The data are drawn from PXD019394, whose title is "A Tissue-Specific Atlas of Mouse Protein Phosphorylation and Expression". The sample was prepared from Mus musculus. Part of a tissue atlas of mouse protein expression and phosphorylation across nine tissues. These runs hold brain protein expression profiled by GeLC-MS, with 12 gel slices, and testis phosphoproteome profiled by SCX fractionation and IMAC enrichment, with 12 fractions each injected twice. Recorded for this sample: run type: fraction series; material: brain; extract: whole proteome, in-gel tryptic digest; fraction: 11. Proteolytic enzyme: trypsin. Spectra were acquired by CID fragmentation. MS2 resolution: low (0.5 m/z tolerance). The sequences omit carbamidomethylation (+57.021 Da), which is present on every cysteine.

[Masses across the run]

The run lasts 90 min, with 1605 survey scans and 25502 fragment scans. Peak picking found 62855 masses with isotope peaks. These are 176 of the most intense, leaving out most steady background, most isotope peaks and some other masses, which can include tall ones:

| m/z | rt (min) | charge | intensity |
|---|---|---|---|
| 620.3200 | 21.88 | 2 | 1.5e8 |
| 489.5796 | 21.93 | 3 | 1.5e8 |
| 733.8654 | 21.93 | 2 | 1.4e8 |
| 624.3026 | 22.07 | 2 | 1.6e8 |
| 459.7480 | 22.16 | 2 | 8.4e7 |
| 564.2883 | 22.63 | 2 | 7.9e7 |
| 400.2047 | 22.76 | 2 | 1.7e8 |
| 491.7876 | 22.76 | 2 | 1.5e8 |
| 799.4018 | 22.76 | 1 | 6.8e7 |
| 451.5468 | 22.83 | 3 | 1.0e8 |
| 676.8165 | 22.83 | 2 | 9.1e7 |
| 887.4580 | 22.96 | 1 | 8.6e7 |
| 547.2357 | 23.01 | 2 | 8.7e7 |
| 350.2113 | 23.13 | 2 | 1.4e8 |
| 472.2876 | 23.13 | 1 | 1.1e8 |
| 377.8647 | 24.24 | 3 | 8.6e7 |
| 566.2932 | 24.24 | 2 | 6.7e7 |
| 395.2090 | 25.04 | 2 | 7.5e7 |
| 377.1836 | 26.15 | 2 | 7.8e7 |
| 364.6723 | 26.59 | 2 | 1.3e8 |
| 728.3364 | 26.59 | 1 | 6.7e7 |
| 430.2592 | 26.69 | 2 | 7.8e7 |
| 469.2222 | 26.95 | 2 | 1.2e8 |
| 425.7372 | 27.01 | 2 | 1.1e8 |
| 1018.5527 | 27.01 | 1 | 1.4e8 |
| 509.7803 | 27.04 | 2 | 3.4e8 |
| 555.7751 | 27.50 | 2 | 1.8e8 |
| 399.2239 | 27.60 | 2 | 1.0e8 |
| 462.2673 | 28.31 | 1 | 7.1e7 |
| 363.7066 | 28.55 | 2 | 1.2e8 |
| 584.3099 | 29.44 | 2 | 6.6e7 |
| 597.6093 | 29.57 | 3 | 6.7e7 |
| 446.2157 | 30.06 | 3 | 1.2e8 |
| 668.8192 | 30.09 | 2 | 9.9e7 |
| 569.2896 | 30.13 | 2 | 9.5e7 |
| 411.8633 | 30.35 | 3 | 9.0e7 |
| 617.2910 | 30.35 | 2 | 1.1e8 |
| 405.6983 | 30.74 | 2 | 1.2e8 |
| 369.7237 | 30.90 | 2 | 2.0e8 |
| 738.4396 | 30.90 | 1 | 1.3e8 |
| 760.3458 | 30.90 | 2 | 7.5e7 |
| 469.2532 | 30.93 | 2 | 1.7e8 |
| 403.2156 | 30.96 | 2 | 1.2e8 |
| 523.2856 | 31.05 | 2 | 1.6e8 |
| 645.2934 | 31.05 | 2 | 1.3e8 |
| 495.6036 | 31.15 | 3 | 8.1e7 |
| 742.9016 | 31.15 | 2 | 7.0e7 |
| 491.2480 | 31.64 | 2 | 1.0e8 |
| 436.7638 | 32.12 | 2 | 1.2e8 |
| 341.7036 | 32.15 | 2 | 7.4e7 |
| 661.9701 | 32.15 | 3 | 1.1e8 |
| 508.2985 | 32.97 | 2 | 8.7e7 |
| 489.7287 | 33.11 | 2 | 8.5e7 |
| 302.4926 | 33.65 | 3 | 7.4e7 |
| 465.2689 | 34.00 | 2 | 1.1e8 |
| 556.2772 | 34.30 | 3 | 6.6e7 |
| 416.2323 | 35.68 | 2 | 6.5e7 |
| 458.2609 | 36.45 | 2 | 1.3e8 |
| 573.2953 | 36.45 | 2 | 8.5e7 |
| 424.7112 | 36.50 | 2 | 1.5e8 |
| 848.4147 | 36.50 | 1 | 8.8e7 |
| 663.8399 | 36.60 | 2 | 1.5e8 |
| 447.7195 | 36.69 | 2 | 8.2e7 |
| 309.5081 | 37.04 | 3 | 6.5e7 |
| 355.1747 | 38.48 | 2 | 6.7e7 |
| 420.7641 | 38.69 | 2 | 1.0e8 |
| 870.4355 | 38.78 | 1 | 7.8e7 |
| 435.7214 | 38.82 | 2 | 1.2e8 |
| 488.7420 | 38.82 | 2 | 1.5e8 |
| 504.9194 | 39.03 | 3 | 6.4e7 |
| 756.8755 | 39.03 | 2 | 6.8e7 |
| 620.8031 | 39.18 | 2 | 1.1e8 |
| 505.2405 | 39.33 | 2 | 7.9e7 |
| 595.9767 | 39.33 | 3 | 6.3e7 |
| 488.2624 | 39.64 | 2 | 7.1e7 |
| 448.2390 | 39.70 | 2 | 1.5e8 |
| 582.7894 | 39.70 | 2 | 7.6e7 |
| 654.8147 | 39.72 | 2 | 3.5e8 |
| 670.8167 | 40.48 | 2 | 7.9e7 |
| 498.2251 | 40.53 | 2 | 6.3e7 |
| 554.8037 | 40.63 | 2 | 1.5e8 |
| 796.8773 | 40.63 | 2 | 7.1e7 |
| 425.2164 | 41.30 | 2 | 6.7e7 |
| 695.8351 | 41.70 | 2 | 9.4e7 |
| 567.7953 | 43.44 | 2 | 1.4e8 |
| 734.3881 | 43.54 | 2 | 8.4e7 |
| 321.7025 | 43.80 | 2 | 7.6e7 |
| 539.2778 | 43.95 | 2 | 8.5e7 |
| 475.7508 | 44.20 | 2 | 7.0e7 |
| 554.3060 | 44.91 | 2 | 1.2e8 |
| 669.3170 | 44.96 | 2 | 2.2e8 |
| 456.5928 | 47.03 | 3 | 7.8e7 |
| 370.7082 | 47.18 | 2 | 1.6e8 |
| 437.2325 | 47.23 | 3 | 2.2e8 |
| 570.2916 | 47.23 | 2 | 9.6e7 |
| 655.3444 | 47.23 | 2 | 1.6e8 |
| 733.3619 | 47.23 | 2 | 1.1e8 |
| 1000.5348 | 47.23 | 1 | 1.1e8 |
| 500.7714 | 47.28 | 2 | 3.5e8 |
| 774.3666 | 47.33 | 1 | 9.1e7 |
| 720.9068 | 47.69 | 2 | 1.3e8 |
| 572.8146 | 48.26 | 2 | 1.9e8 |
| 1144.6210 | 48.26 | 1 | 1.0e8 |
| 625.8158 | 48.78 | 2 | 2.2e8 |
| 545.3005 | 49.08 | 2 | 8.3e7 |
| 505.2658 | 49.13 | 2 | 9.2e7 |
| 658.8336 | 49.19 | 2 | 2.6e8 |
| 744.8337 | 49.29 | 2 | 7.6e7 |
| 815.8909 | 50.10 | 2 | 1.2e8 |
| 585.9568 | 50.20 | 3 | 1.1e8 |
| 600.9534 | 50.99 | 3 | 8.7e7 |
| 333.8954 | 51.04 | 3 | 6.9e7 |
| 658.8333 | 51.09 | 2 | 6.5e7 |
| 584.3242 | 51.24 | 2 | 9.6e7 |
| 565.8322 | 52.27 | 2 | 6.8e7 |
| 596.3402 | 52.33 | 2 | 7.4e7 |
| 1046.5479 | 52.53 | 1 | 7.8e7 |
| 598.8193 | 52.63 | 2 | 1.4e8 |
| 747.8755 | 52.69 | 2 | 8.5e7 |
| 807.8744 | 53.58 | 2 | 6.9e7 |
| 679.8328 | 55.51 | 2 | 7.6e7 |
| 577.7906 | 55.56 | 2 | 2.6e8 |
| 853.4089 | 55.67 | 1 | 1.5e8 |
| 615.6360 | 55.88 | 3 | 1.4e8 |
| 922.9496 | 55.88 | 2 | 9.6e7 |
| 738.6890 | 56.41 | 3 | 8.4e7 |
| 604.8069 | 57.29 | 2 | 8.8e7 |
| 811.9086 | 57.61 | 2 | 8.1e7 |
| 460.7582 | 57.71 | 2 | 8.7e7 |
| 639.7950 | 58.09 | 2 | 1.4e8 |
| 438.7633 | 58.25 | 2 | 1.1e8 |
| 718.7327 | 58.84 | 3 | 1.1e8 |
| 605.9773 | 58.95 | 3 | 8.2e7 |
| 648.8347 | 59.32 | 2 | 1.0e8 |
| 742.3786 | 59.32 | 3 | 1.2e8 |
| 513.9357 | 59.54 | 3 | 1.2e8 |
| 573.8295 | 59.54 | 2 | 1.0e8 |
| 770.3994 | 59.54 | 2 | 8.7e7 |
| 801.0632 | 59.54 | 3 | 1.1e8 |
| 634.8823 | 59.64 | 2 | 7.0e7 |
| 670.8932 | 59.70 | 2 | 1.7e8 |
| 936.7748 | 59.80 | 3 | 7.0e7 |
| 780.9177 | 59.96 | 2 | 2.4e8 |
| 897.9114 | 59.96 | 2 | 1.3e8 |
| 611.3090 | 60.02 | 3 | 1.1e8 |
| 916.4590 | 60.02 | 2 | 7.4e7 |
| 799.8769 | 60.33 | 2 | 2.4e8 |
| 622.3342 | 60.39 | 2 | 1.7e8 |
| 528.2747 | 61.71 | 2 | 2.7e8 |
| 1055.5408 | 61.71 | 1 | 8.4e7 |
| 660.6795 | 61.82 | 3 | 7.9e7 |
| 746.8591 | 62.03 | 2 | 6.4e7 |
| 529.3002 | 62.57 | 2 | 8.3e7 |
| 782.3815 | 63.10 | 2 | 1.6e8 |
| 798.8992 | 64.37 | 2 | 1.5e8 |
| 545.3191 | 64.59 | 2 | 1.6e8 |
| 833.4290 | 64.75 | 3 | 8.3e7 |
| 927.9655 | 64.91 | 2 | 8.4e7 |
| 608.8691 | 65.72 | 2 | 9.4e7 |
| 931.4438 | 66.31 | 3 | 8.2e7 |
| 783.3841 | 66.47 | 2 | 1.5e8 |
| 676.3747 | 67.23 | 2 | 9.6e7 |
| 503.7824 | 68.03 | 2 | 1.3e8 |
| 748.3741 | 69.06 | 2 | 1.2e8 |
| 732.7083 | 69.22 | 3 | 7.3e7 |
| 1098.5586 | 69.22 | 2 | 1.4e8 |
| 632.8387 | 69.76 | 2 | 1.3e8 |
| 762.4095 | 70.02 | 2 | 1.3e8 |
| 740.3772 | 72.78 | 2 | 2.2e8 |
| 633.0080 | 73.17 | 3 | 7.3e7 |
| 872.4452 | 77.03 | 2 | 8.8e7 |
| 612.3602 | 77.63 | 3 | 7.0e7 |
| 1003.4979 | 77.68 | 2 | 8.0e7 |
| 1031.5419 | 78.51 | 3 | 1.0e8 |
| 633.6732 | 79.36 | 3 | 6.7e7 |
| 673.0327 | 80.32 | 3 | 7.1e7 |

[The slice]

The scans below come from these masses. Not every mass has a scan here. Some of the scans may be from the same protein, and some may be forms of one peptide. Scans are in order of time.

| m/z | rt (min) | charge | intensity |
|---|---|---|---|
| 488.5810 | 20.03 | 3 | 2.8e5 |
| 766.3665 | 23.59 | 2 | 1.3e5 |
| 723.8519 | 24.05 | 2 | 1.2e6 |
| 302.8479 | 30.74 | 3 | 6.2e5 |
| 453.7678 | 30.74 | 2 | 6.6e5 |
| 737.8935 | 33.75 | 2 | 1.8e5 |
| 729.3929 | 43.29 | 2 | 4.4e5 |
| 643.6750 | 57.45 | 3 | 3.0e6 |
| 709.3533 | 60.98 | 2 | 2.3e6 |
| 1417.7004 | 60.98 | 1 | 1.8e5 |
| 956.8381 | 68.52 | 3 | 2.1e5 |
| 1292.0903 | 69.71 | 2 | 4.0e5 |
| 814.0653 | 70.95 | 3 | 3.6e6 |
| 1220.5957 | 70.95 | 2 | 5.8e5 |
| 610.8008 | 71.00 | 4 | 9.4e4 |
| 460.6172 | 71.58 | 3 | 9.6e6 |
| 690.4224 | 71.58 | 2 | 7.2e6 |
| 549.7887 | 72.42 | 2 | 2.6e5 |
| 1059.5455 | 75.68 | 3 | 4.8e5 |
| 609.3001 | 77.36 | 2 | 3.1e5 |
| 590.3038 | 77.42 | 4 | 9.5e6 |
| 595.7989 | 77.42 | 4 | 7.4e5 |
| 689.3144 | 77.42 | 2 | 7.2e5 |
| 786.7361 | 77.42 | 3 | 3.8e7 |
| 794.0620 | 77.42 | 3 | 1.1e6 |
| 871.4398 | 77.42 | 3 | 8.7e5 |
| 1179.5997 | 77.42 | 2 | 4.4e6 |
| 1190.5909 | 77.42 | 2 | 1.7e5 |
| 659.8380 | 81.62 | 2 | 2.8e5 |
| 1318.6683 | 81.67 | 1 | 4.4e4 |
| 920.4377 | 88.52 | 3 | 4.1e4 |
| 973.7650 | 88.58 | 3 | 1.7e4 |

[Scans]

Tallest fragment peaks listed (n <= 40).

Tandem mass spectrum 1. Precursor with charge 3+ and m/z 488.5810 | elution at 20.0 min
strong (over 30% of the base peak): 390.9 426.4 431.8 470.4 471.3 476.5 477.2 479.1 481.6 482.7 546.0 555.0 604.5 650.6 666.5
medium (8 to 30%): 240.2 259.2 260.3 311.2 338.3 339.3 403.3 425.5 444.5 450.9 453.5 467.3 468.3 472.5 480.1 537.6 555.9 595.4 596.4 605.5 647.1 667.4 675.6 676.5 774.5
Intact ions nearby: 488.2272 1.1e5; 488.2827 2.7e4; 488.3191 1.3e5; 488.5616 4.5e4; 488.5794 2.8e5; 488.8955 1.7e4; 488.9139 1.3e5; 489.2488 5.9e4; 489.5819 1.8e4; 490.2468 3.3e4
Annotated peaks:
mz,ion
390.9,y8^2
426.4,y9^2
555.0,y11^2
604.5,y12^2
403.3,y12^3
240.2,b2-17
467.3,b4-18
468.3,b4-17
450.9,b8-18^2
Proposed peptides: {"QQVEQAPHSSPGAK": 0.90}
Source protein: Guanosine-3',5'-bis(diphosphate) 3'-pyrophosphohydrolase MESH1 (Hddc3, Q9D114)

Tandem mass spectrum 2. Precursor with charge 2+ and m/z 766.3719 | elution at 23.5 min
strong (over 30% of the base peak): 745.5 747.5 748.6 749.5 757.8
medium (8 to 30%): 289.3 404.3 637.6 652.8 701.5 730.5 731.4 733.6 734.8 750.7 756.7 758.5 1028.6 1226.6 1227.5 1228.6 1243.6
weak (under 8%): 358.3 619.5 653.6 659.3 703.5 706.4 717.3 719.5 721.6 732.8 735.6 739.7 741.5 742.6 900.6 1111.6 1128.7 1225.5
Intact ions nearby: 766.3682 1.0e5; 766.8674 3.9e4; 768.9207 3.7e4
Annotated peaks:
mz,ion
289.3,y2
404.3,y3
900.6,y8
1028.6,y9
652.8,y11^2
1128.7,b10
1243.6,b11
1111.6,b10-17
1225.5,b11-18
1226.6,b11-17
757.8,precursor-18^2
1227.5,b11-17 isotope
Proposed peptides: {"QVLYQQSSGHN(+0.98)NR": 0.30}
Source protein: Mammalian ependymin-related protein 1 (Epdr1, Q99M71), if the peptide is right

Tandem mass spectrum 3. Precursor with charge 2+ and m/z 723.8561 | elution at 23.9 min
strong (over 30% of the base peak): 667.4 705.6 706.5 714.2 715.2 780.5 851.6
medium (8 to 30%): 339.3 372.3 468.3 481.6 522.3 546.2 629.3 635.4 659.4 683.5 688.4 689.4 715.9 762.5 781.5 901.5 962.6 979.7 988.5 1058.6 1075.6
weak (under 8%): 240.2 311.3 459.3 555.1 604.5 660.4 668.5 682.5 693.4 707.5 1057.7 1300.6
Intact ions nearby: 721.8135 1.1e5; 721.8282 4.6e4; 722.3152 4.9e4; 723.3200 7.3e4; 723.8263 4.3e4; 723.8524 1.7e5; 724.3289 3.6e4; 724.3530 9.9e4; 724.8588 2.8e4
Annotated peaks:
mz,ion
372.3,y4
459.3,y5
546.2,y6
683.5,y7
780.5,y8
851.6,y9
979.7,y10
555.1,y11^2
604.5,y12^2
240.2,b2
339.3,b3
468.3,b4
667.4,b6
901.5,b8
988.5,b9
1075.6,b10
1300.6,b13
762.5,y8-18
962.6,y10-17
659.4,y13-18^2
1057.7,b10-18
1058.6,b10-17
311.3,a3
715.2,precursor-18^2
781.5,y8 isotope
Proposed peptides: {"(-17.03)-QQVEQAPHSSPGAK": 0.90}
Source protein: Guanosine-3',5'-bis(diphosphate) 3'-pyrophosphohydrolase MESH1 (Hddc3, Q9D114)

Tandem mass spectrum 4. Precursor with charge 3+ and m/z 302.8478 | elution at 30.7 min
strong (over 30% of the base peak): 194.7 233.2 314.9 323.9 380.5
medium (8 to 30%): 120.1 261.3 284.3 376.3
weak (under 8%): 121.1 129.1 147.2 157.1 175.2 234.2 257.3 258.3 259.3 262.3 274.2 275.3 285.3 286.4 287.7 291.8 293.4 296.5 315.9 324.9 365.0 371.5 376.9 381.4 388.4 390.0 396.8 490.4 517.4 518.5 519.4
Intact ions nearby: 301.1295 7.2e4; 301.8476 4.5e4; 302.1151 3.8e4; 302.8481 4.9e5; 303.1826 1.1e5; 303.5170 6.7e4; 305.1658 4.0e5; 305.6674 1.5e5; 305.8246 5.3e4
Annotated peaks:
mz,ion
147.2,y1
388.4,y3
194.7,y3^2
517.4,y4
259.3,y4^2
323.9,y5^2
380.5,y6^2
261.3,b2
519.4,b4
257.3,y2-18
233.2,a2
120.1,immonium F
Proposed peptides: {"FIEELKK": 0.98}
Source protein: Protein tyrosine phosphatase type IVA 1 (Ptp4a1, Q63739) (or a close relative)

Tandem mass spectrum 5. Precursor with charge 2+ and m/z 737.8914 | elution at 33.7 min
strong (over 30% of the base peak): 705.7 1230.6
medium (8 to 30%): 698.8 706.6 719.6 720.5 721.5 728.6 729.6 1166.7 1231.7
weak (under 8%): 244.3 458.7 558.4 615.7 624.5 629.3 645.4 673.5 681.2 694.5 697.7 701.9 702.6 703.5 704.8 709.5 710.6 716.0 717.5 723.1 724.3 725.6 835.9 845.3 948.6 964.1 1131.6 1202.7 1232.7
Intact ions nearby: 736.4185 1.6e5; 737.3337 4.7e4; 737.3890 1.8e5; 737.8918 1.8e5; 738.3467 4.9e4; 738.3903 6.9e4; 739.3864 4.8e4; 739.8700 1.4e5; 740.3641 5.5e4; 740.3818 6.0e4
Annotated peaks:
mz,ion
244.3,y2
558.4,y5
629.3,y6
645.4,b5
845.3,b7
1131.6,b10
1230.6,b11
1202.7,a11
728.6,precursor-18^2
1231.7,b11 isotope
Proposed peptides: {"IRDM(+15.99)IAEASQVPK picked at isotope +1": 0.99}
Source protein: Large ribosomal subunit protein mL62 (Mrpl58, Q8R035)

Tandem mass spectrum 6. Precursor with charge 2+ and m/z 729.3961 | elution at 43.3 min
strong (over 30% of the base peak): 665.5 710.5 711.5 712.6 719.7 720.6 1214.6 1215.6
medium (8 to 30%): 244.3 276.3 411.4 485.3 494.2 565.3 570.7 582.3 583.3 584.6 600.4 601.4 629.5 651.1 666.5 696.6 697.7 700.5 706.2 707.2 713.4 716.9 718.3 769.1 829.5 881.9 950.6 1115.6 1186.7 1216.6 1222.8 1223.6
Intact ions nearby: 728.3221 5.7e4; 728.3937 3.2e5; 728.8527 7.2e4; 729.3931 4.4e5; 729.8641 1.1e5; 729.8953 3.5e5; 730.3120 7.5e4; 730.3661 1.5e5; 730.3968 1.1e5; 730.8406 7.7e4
Annotated peaks:
mz,ion
244.3,y2
700.5,b6
1115.6,b10
1214.6,b11
1186.7,a11
629.5,b5 or y6
829.5,y8 or b7
1215.6,b11 isotope
Proposed peptides: {"IRDMIAEASQVPK": 0.98}
Source protein: Large ribosomal subunit protein mL62 (Mrpl58, Q8R035)

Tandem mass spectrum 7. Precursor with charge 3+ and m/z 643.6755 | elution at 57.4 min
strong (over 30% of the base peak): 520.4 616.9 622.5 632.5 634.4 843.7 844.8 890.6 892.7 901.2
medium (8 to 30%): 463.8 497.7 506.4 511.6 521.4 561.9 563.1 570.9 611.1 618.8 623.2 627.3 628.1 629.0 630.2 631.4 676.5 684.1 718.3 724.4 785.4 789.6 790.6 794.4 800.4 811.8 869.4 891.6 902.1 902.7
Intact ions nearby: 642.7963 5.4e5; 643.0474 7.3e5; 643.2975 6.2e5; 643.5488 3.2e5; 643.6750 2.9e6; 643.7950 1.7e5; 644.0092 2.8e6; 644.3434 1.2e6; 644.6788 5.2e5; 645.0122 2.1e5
Annotated peaks:
mz,ion
616.9,y10^2
794.4,b8
511.6,y8^2 or b10^2
Proposed peptides: {"SPVNLGEPNILICFIDK": 0.55}
Source protein: H-2 class II histocompatibility antigen, E-D alpha chain (H2-Ea, P01904) (or a close relative), if the peptide is right

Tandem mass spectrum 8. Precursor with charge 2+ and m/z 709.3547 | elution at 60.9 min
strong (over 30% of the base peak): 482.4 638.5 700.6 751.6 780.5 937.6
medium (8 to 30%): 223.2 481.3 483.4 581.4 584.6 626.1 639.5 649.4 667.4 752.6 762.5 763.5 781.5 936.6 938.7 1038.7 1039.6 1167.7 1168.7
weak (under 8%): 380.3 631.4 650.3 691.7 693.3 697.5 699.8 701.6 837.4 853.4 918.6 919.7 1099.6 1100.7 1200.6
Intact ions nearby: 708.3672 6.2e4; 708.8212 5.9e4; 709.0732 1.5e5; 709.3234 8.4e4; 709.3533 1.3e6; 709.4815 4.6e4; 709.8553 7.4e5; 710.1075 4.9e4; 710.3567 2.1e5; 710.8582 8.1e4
Annotated peaks:
mz,ion
482.4,y4
581.4,y5
638.5,y6
751.6,y7
937.6,y8
1038.7,y9
1167.7,y10
584.6,y10^2
380.3,b3
481.3,b4
667.4,b5
780.5,b6
837.4,b7
936.6,b8
1099.6,b9
1200.6,b10
649.4,b5-18
762.5,b6-18
918.6,b8-18
223.2,a2
700.6,precursor-18^2
483.4,y4 isotope
639.5,y6 isotope
752.6,y7 isotope
763.5,b6-18 isotope
781.5,b6 isotope
938.7,y8 isotope
1039.6,y9 isotope
1100.7,b9 isotope
1168.7,y10 isotope
Proposed peptides: {"SYETWIGVYTAK": 0.99}
Source protein: Mammalian ependymin-related protein 1 (Epdr1, Q99M71)

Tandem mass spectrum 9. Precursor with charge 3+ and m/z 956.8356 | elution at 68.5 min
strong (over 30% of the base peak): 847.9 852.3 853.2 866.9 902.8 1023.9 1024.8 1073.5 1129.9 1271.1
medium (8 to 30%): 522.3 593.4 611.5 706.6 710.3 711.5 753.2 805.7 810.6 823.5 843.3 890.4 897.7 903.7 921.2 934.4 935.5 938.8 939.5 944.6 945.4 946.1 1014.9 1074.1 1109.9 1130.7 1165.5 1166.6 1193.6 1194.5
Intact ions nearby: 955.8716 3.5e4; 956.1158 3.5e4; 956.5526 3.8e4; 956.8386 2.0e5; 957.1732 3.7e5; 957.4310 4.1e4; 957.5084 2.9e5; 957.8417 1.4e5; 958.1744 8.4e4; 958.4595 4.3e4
Annotated peaks:
mz,ion
810.6,y6
897.7,y7
753.2,y14^2
852.3,y16^2
902.8,y17^2
1023.9,y19^2
1073.5,y20^2
1129.9,y21^2
1165.5,y22^2
1193.6,y23^2
1271.1,y25^2
847.9,y25^3
866.9,y26^3
890.4,y27^3
611.5,b8
823.5,b10
1166.6,b13
522.3,b7-18
934.4,b11-18
Proposed peptides: {"EAAGPGGALVELTPTPGGLALVSPYHTHR": 0.90}
Source protein: Uncharacterized protein C1orf50 homolog (Q5EBG8)

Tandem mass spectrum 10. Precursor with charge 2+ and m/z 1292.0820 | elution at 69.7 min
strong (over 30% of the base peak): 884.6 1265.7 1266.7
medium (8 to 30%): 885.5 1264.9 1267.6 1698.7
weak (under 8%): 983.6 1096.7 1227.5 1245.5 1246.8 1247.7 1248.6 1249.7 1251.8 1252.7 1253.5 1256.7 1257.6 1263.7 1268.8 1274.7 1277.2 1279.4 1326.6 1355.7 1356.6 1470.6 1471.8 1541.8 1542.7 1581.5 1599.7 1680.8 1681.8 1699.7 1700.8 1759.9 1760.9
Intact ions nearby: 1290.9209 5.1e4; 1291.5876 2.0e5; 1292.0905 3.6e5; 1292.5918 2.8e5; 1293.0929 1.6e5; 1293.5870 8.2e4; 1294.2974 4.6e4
Annotated peaks:
mz,ion
884.6,y8
983.6,y9
1096.7,y10
1256.7,y11
1355.7,y12
1541.8,y14
1759.9,y16
1227.5,b11
1326.6,b12
1599.7,b14
1698.7,b15
1680.8,b15-18
885.5,y8 isotope
1257.6,y11 isotope
1356.6,y12 isotope
1542.7,y14 isotope
1681.8,b15-18 isotope
1699.7,b15 isotope
1760.9,y16 isotope
Proposed peptides: {"YCVGDEVSMADVCLVPQVANAER picked at isotope +1": 0.90}
Source protein: Maleylacetoacetate isomerase (Gstz1, Q9WVL0)

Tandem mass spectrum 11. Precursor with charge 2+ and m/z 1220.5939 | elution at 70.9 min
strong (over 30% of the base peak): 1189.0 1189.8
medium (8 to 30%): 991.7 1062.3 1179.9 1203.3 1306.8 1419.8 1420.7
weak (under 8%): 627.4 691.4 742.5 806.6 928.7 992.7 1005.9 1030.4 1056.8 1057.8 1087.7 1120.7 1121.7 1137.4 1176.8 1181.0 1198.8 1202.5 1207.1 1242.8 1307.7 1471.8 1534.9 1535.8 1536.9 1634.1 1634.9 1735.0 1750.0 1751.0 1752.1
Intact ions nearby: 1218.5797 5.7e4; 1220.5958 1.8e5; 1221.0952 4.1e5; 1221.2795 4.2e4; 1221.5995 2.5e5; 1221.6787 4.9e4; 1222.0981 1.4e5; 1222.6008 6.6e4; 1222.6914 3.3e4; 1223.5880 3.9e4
Annotated peaks:
mz,ion
691.4,y6
806.6,y7
991.7,y9
1120.7,y10
1306.8,y11
1419.8,y12
1534.9,y13
1735.0,y15
1005.9,y17^2
1062.3,y18^2
1634.9,b14
1750.0,b15
992.7,y9 isotope
1121.7,y10 isotope
1307.7,y11 isotope
1420.7,y12 isotope
1535.8,y13 isotope
1751.0,b15 isotope
Proposed peptides: {"TTDIFQTVDLWEGKDM(+15.99)AAVQR": 0.99}
Source protein: Transgelin-3 (Tagln3, Q9R1Q8)

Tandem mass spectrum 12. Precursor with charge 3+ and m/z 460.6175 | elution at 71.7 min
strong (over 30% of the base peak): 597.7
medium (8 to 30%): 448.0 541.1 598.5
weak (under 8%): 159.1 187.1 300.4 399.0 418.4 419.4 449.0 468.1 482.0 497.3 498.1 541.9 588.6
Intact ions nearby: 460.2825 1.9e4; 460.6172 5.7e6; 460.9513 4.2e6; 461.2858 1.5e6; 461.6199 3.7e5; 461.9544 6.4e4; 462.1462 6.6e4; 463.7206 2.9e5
Annotated peaks:
mz,ion
418.4,y4
448.0,y8^2
497.3,y9^2
541.1,y10^2
597.7,y11^2
399.0,y11^3
187.1,b2
588.6,y11-18^2
419.4,y4 isotope
Proposed peptides: {"SVISVIHLITAAR": 0.99}
Source protein: CDP-diacylglycerol--inositol 3-phosphatidyltransferase (Cdipt, Q8VDP6)

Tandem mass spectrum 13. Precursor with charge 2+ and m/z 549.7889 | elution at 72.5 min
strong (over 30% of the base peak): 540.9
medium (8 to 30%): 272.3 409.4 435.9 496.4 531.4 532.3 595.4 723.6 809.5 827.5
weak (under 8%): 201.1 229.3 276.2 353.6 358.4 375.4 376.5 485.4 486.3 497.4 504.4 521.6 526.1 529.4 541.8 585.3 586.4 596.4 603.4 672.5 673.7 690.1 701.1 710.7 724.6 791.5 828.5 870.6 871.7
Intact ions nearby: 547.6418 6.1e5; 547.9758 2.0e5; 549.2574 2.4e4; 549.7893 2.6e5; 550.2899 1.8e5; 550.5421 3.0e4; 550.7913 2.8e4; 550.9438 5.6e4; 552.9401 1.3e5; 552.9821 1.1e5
Annotated peaks:
mz,ion
272.3,y2
409.4,y3
496.4,y4
595.4,y5
723.6,y6
870.6,y7
435.9,y7^2
485.4,y8^2
504.4,b4
603.4,b5
827.5,b7
585.3,b5-18
586.4,b5-17
809.5,b7-18
540.9,precursor-18^2
497.4,y4 isotope
596.4,y5 isotope
724.6,y6 isotope
828.5,b7 isotope
871.7,y7 isotope
Proposed peptides: {"EVFQVSHPR": 0.99}
Source protein: Maleylacetoacetate isomerase (Gstz1, Q9WVL0)

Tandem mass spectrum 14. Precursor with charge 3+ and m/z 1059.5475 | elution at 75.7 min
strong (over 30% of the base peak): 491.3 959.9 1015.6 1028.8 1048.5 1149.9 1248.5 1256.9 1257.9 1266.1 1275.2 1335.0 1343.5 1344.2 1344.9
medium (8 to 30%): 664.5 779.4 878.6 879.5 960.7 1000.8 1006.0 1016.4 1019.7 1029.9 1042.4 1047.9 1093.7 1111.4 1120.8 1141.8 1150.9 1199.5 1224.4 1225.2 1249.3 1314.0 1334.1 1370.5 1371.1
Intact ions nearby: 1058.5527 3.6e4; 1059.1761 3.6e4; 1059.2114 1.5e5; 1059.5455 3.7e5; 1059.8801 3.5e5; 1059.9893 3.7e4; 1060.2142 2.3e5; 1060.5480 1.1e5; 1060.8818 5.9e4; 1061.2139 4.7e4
Annotated peaks:
mz,ion
1000.8,y17^2
1028.8,y18^2
1149.9,y20^2
1199.5,y21^2
1314.0,y23^2
1371.1,y24^2
959.9,y25^3
664.5,b6
779.4,b7
878.6,b8
1120.8,b10
1093.7,y19^2 or y9-18
Proposed peptides: {"LGEHNIN(+0.98)VLEGNEQFIDAAN(+0.98)IVKHPKFK": 0.35, "LGEHNIN(+0.98)VLEGN(+0.98)EQFIDAANIVKHPKFK": 0.20, "LGEHN(+0.98)INVLEGNEQFIDAAN(+0.98)IVKHPKFK": 0.10, "LGEHNIN(+0.98)VLEGNEQ(+0.98)FIDAANIVKHPKFK": 0.10}
The fragments leave the site open.
Source protein: trypsin (Gm5409, Q7M754), if the peptide is right

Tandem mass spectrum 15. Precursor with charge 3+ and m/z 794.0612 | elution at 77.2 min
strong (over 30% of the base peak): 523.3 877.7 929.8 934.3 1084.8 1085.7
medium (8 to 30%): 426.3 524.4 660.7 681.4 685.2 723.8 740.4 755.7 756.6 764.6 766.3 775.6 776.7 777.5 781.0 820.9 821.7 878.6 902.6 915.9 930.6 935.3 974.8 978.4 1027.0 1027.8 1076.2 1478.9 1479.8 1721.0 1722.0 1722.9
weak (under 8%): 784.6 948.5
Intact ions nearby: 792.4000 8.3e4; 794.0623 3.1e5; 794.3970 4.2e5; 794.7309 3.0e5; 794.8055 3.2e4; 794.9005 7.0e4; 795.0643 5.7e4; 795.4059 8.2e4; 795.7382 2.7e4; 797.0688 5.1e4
Annotated peaks:
mz,ion
426.3,y4
523.3,y5
902.6,y8
764.6,y13^2
820.9,y14^2
877.7,y15^2
934.3,y16^2
685.2,y17^3
1084.8,y18^2
723.8,y18^3
740.4,b6
1478.9,b12
1721.0,b14
929.8,b15^2
978.4,b16^2
524.4,y5 isotope
1722.0,b14 isotope
Proposed peptides: {"LVDWIILQCAEDIEHPPPGR with a sodium ion in place of a proton (+21.982 Da); the site is not settled": 0.90}
Source protein: Transgelin-3 (Tagln3, Q9R1Q8)

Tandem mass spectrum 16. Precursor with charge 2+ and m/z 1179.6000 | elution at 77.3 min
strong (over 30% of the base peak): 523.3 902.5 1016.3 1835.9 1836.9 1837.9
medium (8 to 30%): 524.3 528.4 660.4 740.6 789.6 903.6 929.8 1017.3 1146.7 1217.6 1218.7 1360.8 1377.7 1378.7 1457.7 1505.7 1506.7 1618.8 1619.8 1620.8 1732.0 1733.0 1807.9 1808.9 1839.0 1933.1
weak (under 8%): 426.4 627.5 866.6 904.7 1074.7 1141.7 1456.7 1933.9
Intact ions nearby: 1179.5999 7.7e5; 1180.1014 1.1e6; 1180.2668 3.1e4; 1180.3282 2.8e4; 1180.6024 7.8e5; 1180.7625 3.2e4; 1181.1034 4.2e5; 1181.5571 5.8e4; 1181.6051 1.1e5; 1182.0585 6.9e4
Against scan 15, this peptide measures about 21.98 Da lighter. Recurring here: that scan's b6, y4, y5 and y8. Shifted by that mass, divided by the ion's charge: scan 15's b12 to 1456.7, y15^2 to 866.6.
Annotated peaks:
mz,ion
426.4,y4
523.3,y5
660.4,y6
789.6,y7
902.5,y8
1146.7,y10
1217.6,y11
1377.7,y12
1505.7,y13
1618.8,y14
1732.0,y15
866.6,y15^2
1016.3,y17^2
627.5,b5
740.6,b6
1141.7,b9
1456.7,b12
1835.9,b15
1933.1,b16
1807.9,a15
524.3,y5 isotope
903.6,y8 isotope
1218.7,y11 isotope
1378.7,y12 isotope
1506.7,y13 isotope
1619.8,y14 isotope
1733.0,y15 isotope
1836.9,b15 isotope
1933.9,b16 isotope
Proposed peptides: {"LVDWIILQCAEDIEHPPPGR": 0.99}
Source protein: Transgelin-3 (Tagln3, Q9R1Q8)

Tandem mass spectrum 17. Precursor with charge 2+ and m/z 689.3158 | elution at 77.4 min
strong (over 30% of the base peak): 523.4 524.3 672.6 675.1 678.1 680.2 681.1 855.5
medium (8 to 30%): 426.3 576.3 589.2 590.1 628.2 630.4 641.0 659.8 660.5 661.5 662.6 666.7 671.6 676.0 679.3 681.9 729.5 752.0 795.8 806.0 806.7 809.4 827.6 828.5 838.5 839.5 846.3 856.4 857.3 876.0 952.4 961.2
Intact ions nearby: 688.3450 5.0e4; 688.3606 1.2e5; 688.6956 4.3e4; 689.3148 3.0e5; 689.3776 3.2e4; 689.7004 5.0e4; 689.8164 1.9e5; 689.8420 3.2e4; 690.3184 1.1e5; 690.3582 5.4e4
Annotated peaks:
mz,ion
426.3,y4
523.4,y5
589.2,b5
855.5,b7
952.4,b8
680.2,precursor-18^2
524.3,y5 isotope
856.4,b7 isotope
Proposed peptides: {"CAEDIEHPPPGR": 0.30}
Source protein: Transgelin-3 (Tagln3, Q9R1Q8), if the peptide is right

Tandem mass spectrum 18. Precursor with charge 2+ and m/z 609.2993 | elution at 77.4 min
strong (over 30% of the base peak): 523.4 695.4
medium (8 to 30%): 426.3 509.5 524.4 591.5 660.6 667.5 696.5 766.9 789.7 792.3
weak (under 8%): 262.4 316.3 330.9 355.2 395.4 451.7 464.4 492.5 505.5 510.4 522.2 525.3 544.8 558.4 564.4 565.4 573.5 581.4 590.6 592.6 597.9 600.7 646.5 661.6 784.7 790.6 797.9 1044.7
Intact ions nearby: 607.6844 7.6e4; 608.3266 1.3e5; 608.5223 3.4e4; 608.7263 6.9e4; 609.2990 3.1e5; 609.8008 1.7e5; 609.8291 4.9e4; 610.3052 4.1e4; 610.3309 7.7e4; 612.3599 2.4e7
Against scan 16, this peptide measures about 1140.60 Da lighter. Recurring here: that scan's y4, y5, y6 and y7. Moved by the same mass: that scan's b12 to 316.3 (b3 here), b15 to 695.4 (b6 here), b16 to 792.3 (b7 here).
Annotated peaks:
mz,ion
426.3,y4
523.4,y5
262.4,y5^2
660.6,y6
330.9,y6^2
789.7,y7
395.4,y7^2
509.5,y9^2
316.3,b3
558.4,b5
695.4,b6
792.3,b7
667.5,a6
524.4,y5 isotope
661.6,y6 isotope
696.5,b6 isotope
790.6,y7 isotope
Proposed peptides: {"AEDIEHPPPGR": 0.99}
Source protein: Transgelin-3 (Tagln3, Q9R1Q8)

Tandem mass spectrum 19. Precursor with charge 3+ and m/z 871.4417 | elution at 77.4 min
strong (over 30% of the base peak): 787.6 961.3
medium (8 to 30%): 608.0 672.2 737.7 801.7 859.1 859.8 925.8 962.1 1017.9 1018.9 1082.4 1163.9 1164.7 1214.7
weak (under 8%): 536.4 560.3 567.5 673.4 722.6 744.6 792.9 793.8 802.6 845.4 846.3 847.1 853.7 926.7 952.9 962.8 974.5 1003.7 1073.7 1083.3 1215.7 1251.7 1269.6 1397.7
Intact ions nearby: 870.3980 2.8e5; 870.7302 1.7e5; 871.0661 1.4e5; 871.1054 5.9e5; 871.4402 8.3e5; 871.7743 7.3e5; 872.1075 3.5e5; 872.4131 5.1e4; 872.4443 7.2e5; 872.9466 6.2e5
Annotated peaks: none made
Proposed peptides: no reliable match

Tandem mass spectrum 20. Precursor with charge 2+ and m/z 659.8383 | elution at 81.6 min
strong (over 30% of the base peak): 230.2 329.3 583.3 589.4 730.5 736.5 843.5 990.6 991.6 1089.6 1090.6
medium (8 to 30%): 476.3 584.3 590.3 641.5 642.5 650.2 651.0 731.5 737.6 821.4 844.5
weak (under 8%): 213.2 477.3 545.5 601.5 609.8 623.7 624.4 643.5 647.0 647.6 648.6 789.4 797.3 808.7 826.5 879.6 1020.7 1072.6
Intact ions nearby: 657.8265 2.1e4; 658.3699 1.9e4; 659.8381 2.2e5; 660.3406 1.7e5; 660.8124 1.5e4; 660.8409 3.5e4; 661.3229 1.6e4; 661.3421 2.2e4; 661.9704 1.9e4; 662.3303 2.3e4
Annotated peaks:
mz,ion
230.2,y2
329.3,y3
476.3,y4
589.4,y5
736.5,y6
583.3,b5
730.5,b6
843.5,b7
990.6,b8
1089.6,b9
213.2,y2-17
826.5,b7-17
1072.6,b9-17
651.0,precursor-18^2
477.3,y4 isotope
584.3,b5 isotope
590.3,y5 isotope
731.5,b6 isotope
737.6,y6 isotope
844.5,b7 isotope
991.6,b8 isotope
1090.6,b9 isotope
Proposed peptides: {"PEENIFLFVPN": 0.99}
Source protein: CDP-diacylglycerol--inositol 3-phosphatidyltransferase (Cdipt, Q8VDP6)

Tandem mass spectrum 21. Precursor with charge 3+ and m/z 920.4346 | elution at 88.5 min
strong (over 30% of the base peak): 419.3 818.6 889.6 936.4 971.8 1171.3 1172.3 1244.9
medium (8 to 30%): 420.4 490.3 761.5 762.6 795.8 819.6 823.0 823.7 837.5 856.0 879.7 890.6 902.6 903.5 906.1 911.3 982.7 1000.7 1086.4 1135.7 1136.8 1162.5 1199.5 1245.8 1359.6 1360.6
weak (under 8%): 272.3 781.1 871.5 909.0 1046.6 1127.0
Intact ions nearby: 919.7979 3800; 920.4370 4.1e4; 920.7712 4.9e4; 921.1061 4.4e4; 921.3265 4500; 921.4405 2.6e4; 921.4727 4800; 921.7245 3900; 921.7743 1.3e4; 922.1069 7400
Annotated peaks:
mz,ion
272.3,y2
419.3,y3
490.3,y4
761.5,y7
818.6,y8
889.6,y9
781.1,y15^2
1199.5,b11
1359.6,b12
823.0,b15^2
879.7,b16^2
971.8,b18^2
1086.4,b21^2
1135.7,b22^2
1171.3,b23^2
1244.9,b24^2
871.5,y9-18
420.4,y3 isotope
762.6,y7 isotope
819.6,y8 isotope
890.6,y9 isotope
1360.6,b12 isotope
Proposed peptides: {"LFYVGDGANDFCPMGLLAGGDVAFPR": 0.90}
Source protein: Phosphoethanolamine/phosphocholine phosphatase (Phospho1, Q8R2H9)

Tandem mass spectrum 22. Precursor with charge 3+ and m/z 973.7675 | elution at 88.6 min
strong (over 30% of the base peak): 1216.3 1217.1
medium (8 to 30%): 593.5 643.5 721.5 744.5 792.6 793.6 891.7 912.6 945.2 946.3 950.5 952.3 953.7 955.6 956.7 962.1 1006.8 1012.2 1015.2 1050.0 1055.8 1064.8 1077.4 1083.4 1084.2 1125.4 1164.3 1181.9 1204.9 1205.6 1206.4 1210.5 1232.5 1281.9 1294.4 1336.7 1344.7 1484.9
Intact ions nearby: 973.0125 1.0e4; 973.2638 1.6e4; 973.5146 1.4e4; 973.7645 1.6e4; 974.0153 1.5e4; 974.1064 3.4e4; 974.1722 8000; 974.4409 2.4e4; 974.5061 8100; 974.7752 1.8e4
Annotated peaks:
mz,ion
593.5,y5
721.5,y6
792.6,y7
891.7,y8
950.5,b16^2
1015.2,b17^2
1064.8,b18^2
1164.3,b20^2
1294.4,b22^2
1344.7,b23^2
1205.6,y11-17
793.6,y7 isotope
Proposed peptides: {"GEAYNLFEHNCNTFSN(+0.98)EVAQFLTGR": 0.25, "GEAYN(+0.98)LFEHNCNTFSNEVAQFLTGR": 0.25, "GEAYNLFEHN(+0.98)CNTFSNEVAQFLTGR": 0.20, "GEAYNLFEHNCN(+0.98)TFSNEVAQFLTGR": 0.15}
The fragments leave the site open.
Source protein: Desumoylating isopeptidase 1 (Desi1, Q9CQT7), if the peptide is right

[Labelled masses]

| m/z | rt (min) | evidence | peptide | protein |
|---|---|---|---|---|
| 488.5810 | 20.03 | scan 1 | QQVEQAPHSSPGAK | Hddc3 |
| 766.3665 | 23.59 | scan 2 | QVLYQQSSGHN(+0.98)NR (only a guess) | Epdr1, if the peptide is right |
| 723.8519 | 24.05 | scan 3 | (-17.03)-QQVEQAPHSSPGAK | Hddc3 |
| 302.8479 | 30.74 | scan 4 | FIEELKK | Ptp4a1 (or a close relative) |
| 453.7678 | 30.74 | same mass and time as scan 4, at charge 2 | FIEELKK | Ptp4a1 (or a close relative) |
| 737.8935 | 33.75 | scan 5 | IRDM(+15.99)IAEASQVPK picked at isotope +1 | Mrpl58 |
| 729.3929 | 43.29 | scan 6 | IRDMIAEASQVPK | Mrpl58 |
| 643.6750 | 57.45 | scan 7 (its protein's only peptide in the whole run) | SPVNLGEPNILICFIDK (uncertain) | H2-Ea (or a close relative), if the peptide is right (rests on one peptide) |
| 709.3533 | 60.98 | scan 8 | SYETWIGVYTAK | Epdr1 |
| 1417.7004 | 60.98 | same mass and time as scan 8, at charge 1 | SYETWIGVYTAK | Epdr1 |
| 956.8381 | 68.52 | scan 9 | EAAGPGGALVELTPTPGGLALVSPYHTHR | Uncharacterized protein C1orf50 homolog (Q5EBG8) |
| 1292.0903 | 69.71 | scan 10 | YCVGDEVSMADVCLVPQVANAER picked at isotope +1 | Gstz1 |
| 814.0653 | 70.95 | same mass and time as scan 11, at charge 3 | TTDIFQTVDLWEGKDM(+15.99)AAVQR | Tagln3 |
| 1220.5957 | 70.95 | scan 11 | TTDIFQTVDLWEGKDM(+15.99)AAVQR | Tagln3 |
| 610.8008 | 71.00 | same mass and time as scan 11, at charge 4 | TTDIFQTVDLWEGKDM(+15.99)AAVQR | Tagln3 |
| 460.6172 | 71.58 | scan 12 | SVISVIHLITAAR | Cdipt |
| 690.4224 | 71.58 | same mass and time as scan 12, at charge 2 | SVISVIHLITAAR | Cdipt |
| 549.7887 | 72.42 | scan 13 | EVFQVSHPR | Gstz1 |
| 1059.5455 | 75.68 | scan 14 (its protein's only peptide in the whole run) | LGEHNIN(+0.98)VLEGNEQFIDAAN(+0.98)IVKHPKFK (only a guess) | trypsin (Q7M754), if the peptide is right (rests on one peptide) |
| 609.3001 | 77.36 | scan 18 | AEDIEHPPPGR | Tagln3 |
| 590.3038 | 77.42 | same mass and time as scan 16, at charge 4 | LVDWIILQCAEDIEHPPPGR | Tagln3 |
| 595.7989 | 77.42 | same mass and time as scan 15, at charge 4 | LVDWIILQCAEDIEHPPPGR and a sodium ion in place of a proton (+21.982 Da), position not fixed by the fragments | Tagln3 |
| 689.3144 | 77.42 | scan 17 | CAEDIEHPPPGR (only a guess) | Tagln3, if the peptide is right |
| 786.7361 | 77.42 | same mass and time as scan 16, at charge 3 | LVDWIILQCAEDIEHPPPGR | Tagln3 |
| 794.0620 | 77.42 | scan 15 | LVDWIILQCAEDIEHPPPGR + a sodium ion in place of a proton (+21.982 Da) (site open) | Tagln3 |
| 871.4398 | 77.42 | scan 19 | unknown | - |
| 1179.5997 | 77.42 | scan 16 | LVDWIILQCAEDIEHPPPGR | Tagln3 |
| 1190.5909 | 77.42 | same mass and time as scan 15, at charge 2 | LVDWIILQCAEDIEHPPPGR with a sodium ion in place of a proton (+21.982 Da); the site is not settled | Tagln3 |
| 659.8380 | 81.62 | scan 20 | PEENIFLFVPN | Cdipt |
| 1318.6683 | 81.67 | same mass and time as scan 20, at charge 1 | PEENIFLFVPN | Cdipt |
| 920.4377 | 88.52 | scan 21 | LFYVGDGANDFCPMGLLAGGDVAFPR | Phospho1 |
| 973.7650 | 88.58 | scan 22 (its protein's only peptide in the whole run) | GEAYNLFEHNCNTFSN(+0.98)EVAQFLTGR (only a guess) | Desi1, if the peptide is right (rests on one peptide) |

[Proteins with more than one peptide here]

- Scans 10 and 13: 2 peptides of Maleylacetoacetate isomerase (Gstz1, Q9WVL0). These scans cover residues 153-175 and 197-205 of its 216 residues.
- Scans 11, 15, 16 and 18: 3 peptides of Transgelin-3 (Tagln3, Q9R1Q8). These scans cover residues 30-49 and 107-127 of its 199 residues. Scan 17 may belong here too.
- Scans 12 and 20: 2 peptides of CDP-diacylglycerol--inositol 3-phosphatidyltransferase (Cdipt, Q8VDP6). These scans cover residues 2-12 and 187-199 of its 213 residues.